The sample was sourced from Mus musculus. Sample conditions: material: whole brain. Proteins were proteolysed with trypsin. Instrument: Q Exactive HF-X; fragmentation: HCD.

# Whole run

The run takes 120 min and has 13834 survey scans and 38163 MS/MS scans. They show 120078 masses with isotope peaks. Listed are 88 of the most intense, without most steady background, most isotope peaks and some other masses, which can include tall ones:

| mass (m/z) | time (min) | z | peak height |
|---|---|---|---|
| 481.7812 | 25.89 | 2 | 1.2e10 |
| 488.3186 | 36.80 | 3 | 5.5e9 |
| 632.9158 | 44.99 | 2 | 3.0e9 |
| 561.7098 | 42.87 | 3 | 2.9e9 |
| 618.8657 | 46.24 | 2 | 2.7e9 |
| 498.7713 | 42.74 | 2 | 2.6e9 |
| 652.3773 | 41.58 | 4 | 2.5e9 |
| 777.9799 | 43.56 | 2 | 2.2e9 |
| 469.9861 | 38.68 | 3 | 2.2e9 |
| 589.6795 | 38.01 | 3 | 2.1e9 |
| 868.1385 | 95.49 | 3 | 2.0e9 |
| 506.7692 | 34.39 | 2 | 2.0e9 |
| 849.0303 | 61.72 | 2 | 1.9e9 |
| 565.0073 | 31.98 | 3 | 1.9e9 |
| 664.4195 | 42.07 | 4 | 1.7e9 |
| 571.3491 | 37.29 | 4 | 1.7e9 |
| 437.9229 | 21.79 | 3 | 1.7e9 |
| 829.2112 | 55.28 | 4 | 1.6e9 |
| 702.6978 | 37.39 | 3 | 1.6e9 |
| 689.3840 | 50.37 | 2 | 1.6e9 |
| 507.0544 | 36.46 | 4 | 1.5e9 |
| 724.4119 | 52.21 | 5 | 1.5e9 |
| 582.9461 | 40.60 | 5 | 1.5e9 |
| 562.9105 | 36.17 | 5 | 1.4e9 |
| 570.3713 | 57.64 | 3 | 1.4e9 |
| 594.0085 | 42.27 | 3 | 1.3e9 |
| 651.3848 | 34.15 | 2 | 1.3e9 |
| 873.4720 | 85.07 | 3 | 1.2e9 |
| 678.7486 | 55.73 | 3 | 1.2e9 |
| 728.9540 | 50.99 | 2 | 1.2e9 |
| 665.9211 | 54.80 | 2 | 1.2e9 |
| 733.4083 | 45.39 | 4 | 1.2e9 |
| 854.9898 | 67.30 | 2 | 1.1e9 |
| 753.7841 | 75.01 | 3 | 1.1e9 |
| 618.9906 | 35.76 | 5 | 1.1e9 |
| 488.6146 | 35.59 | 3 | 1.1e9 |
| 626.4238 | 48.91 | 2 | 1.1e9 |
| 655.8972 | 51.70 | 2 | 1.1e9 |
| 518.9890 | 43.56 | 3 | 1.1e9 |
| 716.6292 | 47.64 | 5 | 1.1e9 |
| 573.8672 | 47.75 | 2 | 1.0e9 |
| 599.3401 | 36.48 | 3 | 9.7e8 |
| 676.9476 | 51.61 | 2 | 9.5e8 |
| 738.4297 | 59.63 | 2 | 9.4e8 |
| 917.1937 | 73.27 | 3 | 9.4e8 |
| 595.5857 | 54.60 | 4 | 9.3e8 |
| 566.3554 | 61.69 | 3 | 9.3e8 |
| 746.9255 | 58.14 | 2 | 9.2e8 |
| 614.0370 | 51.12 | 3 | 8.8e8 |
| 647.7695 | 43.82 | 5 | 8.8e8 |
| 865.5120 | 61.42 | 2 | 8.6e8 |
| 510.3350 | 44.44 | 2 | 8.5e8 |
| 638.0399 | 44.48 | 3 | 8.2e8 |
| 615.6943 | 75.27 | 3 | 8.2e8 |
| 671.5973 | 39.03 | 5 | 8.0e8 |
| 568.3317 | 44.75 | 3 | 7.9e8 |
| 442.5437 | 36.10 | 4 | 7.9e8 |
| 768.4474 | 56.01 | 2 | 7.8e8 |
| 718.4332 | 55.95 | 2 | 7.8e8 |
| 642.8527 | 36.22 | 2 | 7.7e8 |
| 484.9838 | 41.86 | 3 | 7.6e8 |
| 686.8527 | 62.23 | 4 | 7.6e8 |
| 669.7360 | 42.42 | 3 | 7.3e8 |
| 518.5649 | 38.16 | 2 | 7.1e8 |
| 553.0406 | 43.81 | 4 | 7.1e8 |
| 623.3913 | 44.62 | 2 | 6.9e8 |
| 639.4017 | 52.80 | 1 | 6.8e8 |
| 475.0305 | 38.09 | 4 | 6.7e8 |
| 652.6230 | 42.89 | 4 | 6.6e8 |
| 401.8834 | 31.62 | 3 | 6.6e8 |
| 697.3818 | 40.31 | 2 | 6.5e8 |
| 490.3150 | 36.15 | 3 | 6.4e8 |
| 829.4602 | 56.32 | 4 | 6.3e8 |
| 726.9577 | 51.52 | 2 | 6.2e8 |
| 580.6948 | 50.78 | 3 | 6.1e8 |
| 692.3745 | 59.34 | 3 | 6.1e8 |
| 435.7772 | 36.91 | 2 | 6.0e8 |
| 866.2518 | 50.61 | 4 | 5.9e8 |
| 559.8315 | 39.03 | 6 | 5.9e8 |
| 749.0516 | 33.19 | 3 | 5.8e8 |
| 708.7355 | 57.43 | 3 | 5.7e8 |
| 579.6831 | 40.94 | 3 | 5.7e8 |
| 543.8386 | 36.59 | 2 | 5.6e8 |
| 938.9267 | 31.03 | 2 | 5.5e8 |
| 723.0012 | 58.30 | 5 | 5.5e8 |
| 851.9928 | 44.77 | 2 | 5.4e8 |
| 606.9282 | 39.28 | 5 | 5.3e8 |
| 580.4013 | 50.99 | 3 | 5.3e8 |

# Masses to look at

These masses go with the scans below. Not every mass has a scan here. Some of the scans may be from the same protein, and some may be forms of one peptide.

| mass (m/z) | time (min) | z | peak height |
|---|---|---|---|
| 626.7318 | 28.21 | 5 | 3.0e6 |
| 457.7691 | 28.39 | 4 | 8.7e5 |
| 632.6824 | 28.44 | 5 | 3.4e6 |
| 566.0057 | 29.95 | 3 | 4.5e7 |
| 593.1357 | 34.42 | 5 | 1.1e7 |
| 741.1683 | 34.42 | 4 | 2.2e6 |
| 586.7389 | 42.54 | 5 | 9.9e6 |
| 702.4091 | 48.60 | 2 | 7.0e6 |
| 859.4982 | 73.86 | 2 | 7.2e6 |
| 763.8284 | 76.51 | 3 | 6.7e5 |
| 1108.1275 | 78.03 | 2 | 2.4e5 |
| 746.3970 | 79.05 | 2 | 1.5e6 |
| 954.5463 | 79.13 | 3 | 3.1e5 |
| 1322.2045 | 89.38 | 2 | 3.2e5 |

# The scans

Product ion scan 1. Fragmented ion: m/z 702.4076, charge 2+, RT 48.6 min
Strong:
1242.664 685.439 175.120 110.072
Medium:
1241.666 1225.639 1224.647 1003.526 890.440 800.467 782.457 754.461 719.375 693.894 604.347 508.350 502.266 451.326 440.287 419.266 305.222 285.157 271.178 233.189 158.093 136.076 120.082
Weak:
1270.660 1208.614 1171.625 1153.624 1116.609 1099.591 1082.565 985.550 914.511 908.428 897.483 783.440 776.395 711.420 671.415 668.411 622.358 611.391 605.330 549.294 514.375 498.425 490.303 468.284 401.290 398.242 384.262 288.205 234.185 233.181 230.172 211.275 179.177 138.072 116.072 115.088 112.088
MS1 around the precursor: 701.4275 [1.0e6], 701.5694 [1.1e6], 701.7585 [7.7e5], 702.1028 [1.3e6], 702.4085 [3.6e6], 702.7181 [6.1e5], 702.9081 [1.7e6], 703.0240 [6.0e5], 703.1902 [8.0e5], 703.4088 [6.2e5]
Peak identities: 175.120 y1+ +R; 288.205 y2+ +L; 401.290 y3+ +L; 514.375 y4+ +L; 685.439 y6+ +GN; 800.467 y7+ +N[+0.9840]; 914.511 y8+ +N; 985.550 y9+ +A; 419.266 b1+ +[+304.2071]-N; 490.303 b2+ +A; 604.347 b3+ +N; 719.375 b4+ +N[+0.9840]; 776.395 b5+ +G; 890.440 b6+ +N; 1003.526 b7+ +L; 1116.609 b8+ +L; 158.093 y1-NH3+; 271.178 y2-NH3+; 384.262 y3-NH3+; 611.391 y5-NH3+; 668.411 y6-NH3+; 783.440 y7-NH3+; 897.483 y8-NH3+; 1099.591 b8-NH3+; 693.894 precursor-NH3++; 285.157 GNL internal; 398.242 GNLL internal; 112.088 immonium R-NH3
Possible sequences:
- [+304.2071]-NANN[+0.9840]GNLLLR	very high, 99%
Protein: Lupus La protein homolog (Ssb, P32067)

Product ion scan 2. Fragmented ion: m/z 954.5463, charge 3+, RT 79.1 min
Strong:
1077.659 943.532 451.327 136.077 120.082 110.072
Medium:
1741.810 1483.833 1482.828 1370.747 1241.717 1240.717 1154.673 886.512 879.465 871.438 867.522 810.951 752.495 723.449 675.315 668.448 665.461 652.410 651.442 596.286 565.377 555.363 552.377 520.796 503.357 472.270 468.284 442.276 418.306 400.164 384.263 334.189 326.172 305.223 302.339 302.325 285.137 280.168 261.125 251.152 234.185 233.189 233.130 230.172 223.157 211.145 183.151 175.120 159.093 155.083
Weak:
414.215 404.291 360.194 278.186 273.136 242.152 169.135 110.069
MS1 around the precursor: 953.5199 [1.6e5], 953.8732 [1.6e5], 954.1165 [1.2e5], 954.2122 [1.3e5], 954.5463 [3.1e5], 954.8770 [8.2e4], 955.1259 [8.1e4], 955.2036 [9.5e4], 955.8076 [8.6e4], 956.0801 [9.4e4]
Peak identities: 451.327 y1+ +K[+304.2071]; 552.377 y2+ +T; 665.461 y3+ +L; 752.495 y4+ +S; 867.522 y5+ +D; 1077.659 y7+ +PI; 1240.717 y8+ +Y; 418.306 b1+ +[+304.2071]-L; 565.377 b2+ +F; 652.410 b3+ +S; 723.449 b4+ +A; 886.512 b5+ +Y; 943.532 b6+ +G; 1482.828 b11+; 155.083 GP internal; 183.151 PL-CO internal; 211.145 PL internal; 223.157 LH-CO internal; 233.130 YP-CO internal; 251.152 LH internal; 261.125 YP internal; 110.072 immonium H; 120.082 immonium F; 136.077 immonium Y; 1241.717 y8+ M+1; 1483.833 b11+ M+1
Possible sequences:
- [+304.2071]-LFSAYGPLSELHYPIDSLTK[+304.2071] isolated at M+2	very high, 99%
Protein: Probable RNA-binding protein 19 (Rbm19, Q8R3C6)

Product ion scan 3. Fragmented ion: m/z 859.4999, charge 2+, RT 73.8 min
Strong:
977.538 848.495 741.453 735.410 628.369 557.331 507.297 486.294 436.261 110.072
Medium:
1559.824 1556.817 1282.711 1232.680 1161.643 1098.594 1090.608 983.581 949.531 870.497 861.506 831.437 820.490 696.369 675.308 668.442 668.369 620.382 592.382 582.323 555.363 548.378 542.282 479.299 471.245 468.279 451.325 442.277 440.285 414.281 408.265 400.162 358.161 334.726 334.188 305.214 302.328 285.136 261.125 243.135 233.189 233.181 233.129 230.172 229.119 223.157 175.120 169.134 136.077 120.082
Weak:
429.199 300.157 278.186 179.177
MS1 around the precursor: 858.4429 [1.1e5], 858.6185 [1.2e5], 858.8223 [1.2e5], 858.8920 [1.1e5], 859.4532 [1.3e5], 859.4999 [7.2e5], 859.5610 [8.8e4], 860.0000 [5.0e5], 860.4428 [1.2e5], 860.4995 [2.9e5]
Peak identities: 175.120 y1+ +R; 557.331 y5+; 983.581 y9+; 1098.594 y10+ +D; 1282.711 y12+ +AI; 436.261 b1+ +[+304.2071]-M; 507.297 b2+ +A; 620.382 b3+ +I; 735.410 b4+ +D; 1161.643 b8+; 442.277 y4-H2O+; 408.265 a1+; 479.299 a2+; 592.382 a3+; 300.157 AID internal; 305.214 whole tag
Possible sequences:
- [+304.2071]-MAIDRRGGPTIAR	very low, 35%
Protein: N6-Methyl-AMP deaminase (Mapda, Q80SY6), if the peptide is right

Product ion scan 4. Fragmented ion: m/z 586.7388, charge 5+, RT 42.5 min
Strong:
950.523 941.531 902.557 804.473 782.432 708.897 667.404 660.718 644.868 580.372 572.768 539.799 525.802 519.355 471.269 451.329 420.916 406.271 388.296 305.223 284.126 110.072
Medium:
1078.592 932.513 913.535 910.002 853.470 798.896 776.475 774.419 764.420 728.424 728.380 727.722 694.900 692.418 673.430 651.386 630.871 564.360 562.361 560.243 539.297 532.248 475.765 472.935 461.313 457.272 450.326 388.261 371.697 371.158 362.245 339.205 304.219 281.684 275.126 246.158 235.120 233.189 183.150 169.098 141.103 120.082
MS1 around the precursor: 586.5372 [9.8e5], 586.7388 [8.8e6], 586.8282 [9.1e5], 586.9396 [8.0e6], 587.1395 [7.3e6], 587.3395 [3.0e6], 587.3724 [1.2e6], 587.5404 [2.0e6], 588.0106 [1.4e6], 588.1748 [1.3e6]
Peak identities: 451.329 y1+ +K[+304.2071]; 580.372 y2+ +E; 667.404 y3+ +S; 782.432 y4+ +D; 853.470 y5+ +A; 950.523 y6+ +P; 475.765 y6++; 406.271 b1+ +[+304.2071]-T; 519.355 b2+ +L; 673.430 b4+ +PG; 804.473 b5+ +M; 941.531 b6+ +H; 471.269 b6++; 1078.592 b7+ +H; 539.799 b7++; 644.868 b9++ +PI; 708.897 b10++ +Q; 472.935 b10+++; 774.419 b11++ +M; 660.718 b12+++ +K[+304.2071]; 562.361 y2-H2O+; 281.684 y2-H2O++; 764.420 y4-H2O+; 932.513 y6-H2O+; 776.475 a5+; 913.535 a6+; 141.103 PA-CO internal; 169.098 PA internal; 235.120 HP internal; 275.126 HH internal; 284.126 PAD internal; 339.205 PIQ internal; 371.158 PADS internal; 560.243 PGMHH internal; 564.360 MK[+304.2071] internal; 692.418 QMK[+304.2071] internal; 902.557 PIQMK[+304.2071] internal; 110.072 immonium H
Possible sequences:
- [+304.2071]-TLPGMHHPIQMK[+304.2071]PADSEK[+304.2071]	very high, 99%
Protein: CUGBP Elav-like family member 2 (Celf2, Q9Z0H4)

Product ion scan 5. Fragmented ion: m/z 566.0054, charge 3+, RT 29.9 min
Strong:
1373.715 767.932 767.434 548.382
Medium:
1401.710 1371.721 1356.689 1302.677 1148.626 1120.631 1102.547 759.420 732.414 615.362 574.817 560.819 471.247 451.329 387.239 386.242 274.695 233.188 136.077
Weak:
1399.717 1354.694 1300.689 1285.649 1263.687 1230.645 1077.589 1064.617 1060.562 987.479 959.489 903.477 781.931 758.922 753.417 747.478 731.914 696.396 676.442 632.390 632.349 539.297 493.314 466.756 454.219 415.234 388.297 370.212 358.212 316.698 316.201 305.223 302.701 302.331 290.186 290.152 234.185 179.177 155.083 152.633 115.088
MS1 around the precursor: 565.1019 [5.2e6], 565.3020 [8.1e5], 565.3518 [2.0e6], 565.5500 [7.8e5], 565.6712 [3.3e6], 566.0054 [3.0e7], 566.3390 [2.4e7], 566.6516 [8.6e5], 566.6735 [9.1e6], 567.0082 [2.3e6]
Peak identities: 451.329 y1+ +K[+304.2071]; 548.382 y2+ +P; 274.695 y2++; 676.442 y4+ +GA; 747.478 y5+ +A; 1064.617 y8+ +PGY; 632.390 b3+ +[+304.2071]-GNR; 316.698 b3++; 1077.589 b8+; 539.297 b8++; 1148.626 b9+ +A; 574.817 b9++; 615.362 b3-NH3+; 466.756 b6-NH3++; 1060.562 b8-NH3+; 1120.631 a9+; 136.077 immonium Y
Possible sequences:
- [+304.2071]-GNRPGYAGAPK[+304.2071]	very high, 99%
Protein: Lupus La protein homolog (Ssb, P32067)

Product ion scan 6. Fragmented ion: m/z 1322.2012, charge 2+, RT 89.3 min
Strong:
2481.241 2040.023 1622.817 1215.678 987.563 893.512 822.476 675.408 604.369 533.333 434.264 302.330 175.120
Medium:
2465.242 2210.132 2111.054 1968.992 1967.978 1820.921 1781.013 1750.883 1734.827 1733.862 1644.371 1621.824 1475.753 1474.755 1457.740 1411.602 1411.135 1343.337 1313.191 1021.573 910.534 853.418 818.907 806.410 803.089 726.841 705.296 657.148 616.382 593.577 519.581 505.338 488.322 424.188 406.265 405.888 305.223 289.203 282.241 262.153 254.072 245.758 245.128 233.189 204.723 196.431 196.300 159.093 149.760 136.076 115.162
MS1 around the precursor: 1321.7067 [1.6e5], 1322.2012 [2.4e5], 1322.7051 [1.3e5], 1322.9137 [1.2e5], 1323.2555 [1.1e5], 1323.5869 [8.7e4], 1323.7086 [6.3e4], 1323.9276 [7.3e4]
Peak identities: none
Possible sequences: no confident match

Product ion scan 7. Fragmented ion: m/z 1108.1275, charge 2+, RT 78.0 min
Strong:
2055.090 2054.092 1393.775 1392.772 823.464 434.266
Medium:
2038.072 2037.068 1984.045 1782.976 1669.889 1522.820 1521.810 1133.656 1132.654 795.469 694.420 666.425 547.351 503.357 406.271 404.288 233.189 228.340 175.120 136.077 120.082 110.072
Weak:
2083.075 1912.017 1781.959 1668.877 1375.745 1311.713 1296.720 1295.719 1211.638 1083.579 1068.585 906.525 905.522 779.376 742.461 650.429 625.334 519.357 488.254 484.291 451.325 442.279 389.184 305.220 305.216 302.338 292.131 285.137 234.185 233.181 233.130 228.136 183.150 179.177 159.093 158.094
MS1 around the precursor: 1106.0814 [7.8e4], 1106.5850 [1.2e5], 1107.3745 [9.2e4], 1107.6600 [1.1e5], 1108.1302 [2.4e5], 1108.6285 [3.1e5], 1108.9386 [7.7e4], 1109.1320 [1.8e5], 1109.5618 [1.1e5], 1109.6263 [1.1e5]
Peak identities: 175.120 y1+ +R; 742.461 y6+; 905.522 y7+ +Y; 1132.654 y10+ +GAV; 1295.719 y11+ +Y; 1392.772 y12+ +P; 1521.810 y13+ +E; 1668.877 y14+ +F; 1781.959 y15+ +L; 434.266 b1+ +[+304.2071]-E; 547.351 b2+ +L; 694.420 b3+ +F; 823.464 b4+ +E; 1083.579 b6+ +PY; 1211.638 b8+ +GA; 158.094 y1-NH3+; 484.291 y4-NH3+; 1375.745 y12-NH3+; 406.271 a1+; 519.357 a2+; 666.425 a3+; 228.136 GAV internal; 292.131 YGA internal; 389.184 PYGA internal; 488.254 PYGAV internal; 120.082 immonium F; 136.077 immonium Y; 305.216 whole tag; 906.525 y7+ M+1; 1133.656 y10+ M+1; 1296.720 y11+ M+1; 1393.775 y12+ M+1
Possible sequences:
- [+304.2071]-ELFEPYGAVYQINVLR	very high, 99%
Protein: CUGBP Elav-like family member 2 (Celf2, Q9Z0H4)

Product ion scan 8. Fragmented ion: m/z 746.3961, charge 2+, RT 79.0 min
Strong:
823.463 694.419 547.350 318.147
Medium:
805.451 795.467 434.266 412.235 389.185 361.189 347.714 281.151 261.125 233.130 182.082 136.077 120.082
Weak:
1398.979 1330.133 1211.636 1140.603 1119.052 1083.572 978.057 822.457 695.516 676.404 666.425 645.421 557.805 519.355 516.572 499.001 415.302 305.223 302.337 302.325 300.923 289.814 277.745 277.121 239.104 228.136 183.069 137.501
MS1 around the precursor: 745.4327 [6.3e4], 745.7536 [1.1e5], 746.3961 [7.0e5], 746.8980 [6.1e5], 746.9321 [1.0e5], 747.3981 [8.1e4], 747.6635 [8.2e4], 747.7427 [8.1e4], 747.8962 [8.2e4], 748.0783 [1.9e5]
Compared with scan 7, this peptide measures about 723.46 Da lighter. The peaks in common include scan 7's b1+, b2+, b3+, b4+, b6+ and b8+.
Peak identities: 182.082 y1+ +Y; 281.151 y2+ +V; 434.266 b1+ +[+304.2071]-E; 547.350 b2+ +L; 694.419 b3+ +F; 823.463 b4+ +E; 1083.572 b6+ +PY; 1140.603 b7+ +G; 1211.636 b8+ +A; 676.404 b3-H2O+; 805.451 b4-H2O+; 519.355 a2+; 666.425 a3+; 795.467 a4+; 228.136 GAV internal; 233.130 PY-CO internal; 261.125 PY internal; 277.121 FE internal; 318.147 PYG internal; 389.185 PYGA internal; 120.082 immonium F; 136.077 immonium Y
Possible sequences:
- [+304.2071]-ELFEPYGAVY	very high, 99%
Protein: CUGBP Elav-like family member 2 (Celf2, Q9Z0H4)

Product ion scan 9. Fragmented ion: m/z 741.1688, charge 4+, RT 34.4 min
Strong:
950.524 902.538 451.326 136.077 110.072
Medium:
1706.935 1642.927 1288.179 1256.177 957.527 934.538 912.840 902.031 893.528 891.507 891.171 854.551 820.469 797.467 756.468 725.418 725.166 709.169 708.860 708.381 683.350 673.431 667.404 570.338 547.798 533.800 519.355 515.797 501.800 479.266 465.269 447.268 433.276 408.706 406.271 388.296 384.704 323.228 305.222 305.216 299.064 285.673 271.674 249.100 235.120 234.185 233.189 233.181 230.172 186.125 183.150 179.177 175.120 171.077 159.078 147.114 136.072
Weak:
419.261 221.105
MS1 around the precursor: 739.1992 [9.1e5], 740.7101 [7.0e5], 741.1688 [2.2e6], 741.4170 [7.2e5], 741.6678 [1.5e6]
Relative to scan 4, the neutral mass is about 31.99 Da heavier. Recurring here: that scan's b1+, b2+, b4+, y1+, y3+ and y6+.
Peak identities: 451.326 y1+ +K[+304.2071]; 667.404 y3+ +SE; 950.524 y6+ +PAD; 934.538 y11++; 406.271 b1+ +[+304.2071]-T; 519.355 b2+ +L; 673.431 b4+ +PG; 820.469 b5+ +M[+15.9949]; 957.527 b6+ +H; 479.266 b6++; 547.798 b7++ +H; 1256.177 b17++; 902.538 y11-CH4SO++; 756.468 b5-CH4SO+; 893.528 b6-CH4SO+; 708.381 b10-NH3++; 725.166 precursor-CH4SO++++; 110.072 immonium H; 305.216 whole tag; 725.418 precursor-CH4SO++++ M+1
Possible sequences:
- [+304.2071]-TLPGM[+15.9949]HHPIQM[+15.9949]K[+304.2071]PADSEK[+304.2071]	high, 90%
Protein: CUGBP Elav-like family member 2 (Celf2, Q9Z0H4)

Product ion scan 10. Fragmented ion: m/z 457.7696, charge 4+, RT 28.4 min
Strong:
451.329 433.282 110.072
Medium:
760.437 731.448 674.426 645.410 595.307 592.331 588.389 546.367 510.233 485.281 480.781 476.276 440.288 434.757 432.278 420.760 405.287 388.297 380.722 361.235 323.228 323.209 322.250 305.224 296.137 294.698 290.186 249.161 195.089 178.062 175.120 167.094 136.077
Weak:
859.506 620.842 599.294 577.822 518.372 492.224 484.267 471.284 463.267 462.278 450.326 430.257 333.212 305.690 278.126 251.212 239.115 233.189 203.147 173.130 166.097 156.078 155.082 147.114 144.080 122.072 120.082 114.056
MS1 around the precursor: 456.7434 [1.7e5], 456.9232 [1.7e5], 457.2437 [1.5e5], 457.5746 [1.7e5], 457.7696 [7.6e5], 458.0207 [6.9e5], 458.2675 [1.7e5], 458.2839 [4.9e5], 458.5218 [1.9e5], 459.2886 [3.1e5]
Peak identities: 451.329 y1+ +K[+304.2071]; 588.389 y2+ +H; 294.698 y2++; 645.410 y3+ +G; 323.209 y3++; 760.437 y4+ +D; 380.722 y4++; 859.506 y5+ +V; 430.257 y5++; 480.781 y6++ +T; 577.822 y8++ +GH; 433.282 b1+ +[+304.2071]-Q; 546.367 b2+ +L; 674.426 b3+ +Q; 731.448 b4+ +G; 434.757 b5++ +H; 485.281 b6++ +T; 592.331 b8++ +VD; 620.842 b9++ +G; 476.276 b6-H2O++; 405.287 a1+; 518.372 a2+; 167.094 GH-CO internal; 195.089 GH internal; 239.115 HT internal; 278.126 GHT-H2O internal; 296.137 GHT internal; 110.072 immonium H
Possible sequences:
- [+304.2071]-QLQGHTVDGHK[+304.2071]	very high, 99%
Protein: Probable RNA-binding protein 19 (Rbm19, Q8R3C6)

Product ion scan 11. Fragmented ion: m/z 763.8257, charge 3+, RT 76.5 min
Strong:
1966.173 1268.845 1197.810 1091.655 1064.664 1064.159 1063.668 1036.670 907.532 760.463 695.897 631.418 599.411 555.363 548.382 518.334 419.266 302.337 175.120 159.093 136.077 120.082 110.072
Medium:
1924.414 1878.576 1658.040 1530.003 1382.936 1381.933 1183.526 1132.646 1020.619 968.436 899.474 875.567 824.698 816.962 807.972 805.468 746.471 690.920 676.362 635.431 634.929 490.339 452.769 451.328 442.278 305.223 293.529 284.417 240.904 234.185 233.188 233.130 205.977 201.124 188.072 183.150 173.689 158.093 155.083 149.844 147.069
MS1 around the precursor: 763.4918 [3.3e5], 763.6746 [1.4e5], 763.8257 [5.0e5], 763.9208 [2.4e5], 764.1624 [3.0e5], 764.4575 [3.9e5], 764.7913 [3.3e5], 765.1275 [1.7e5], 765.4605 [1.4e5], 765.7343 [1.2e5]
Peak identities: 175.120 y1+ +R; 555.363 y5+; 1197.810 y8+ +PLK[+304.2071]; 599.411 y8++; 1268.845 y9+ +A; 634.929 y9++; 1381.933 y10+ +L; 1658.040 y12+ +EF; 419.266 b1+ +[+304.2071]-N; 518.334 b2+ +V; 631.418 b3+ +I; 760.463 b4+ +E; 907.532 b5+ +F; 1020.619 b6+ +L; 1091.655 b7+ +A; 158.093 y1-NH3+; 490.339 a2+; 120.082 immonium F; 635.431 y9++ M+1; 1382.936 y10+ M+1
Possible sequences:
- [+304.2071]-NVIEFLAPLK[+304.2071]PVAIR isolated at M+1	very high, 99%
Protein: Probable RNA-binding protein 19 (Rbm19, Q8R3C6)

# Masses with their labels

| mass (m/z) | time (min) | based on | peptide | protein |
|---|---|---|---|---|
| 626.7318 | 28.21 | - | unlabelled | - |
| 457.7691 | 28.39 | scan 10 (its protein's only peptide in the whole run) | [+304.2071]-QLQGHTVDGHK[+304.2071] | Rbm19 (rests on one peptide) |
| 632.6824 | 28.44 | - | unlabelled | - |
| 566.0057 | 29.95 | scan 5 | [+304.2071]-GNRPGYAGAPK[+304.2071] | Ssb |
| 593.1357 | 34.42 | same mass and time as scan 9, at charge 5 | [+304.2071]-TLPGM[+15.9949]HHPIQM[+15.9949]K[+304.2071]PADSEK[+304.2071] | Celf2 |
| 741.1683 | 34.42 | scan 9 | [+304.2071]-TLPGM[+15.9949]HHPIQM[+15.9949]K[+304.2071]PADSEK[+304.2071] | Celf2 |
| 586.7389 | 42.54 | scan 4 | [+304.2071]-TLPGMHHPIQMK[+304.2071]PADSEK[+304.2071] | Celf2 |
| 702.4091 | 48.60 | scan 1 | [+304.2071]-NANN[+0.9840]GNLLLR | Ssb |
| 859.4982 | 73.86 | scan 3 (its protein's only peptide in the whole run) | [+304.2071]-MAIDRRGGPTIAR (only a guess) | Mapda, if the peptide is right (rests on one peptide) |
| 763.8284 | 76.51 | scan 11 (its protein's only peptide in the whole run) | [+304.2071]-NVIEFLAPLK[+304.2071]PVAIR isolated at M+1 | Rbm19 (rests on one peptide) |
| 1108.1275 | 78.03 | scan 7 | [+304.2071]-ELFEPYGAVYQINVLR | Celf2 |
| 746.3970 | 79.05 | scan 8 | [+304.2071]-ELFEPYGAVY | Celf2 |
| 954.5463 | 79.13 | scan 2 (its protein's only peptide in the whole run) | [+304.2071]-LFSAYGPLSELHYPIDSLTK[+304.2071] isolated at M+2 | Rbm19 (rests on one peptide) |
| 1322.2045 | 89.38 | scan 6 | unlabelled | - |

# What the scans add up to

- Scans 1 and 5: 2 peptides of Lupus La protein homolog (Ssb, P32067). These scans cover residues 287-296 and 357-367 of its 415 residues.
- Scans 2, 10 and 11: 3 peptides of Probable RNA-binding protein 19 (Rbm19, Q8R3C6). These scans cover residues 308-322, 419-438 and 785-795 of its 952 residues.
- Scans 4, 7, 8 and 9: 3 peptides of CUGBP Elav-like family member 2 (Celf2, Q9Z0H4). These scans cover residues 58-73 and 108-125 of its 508 residues.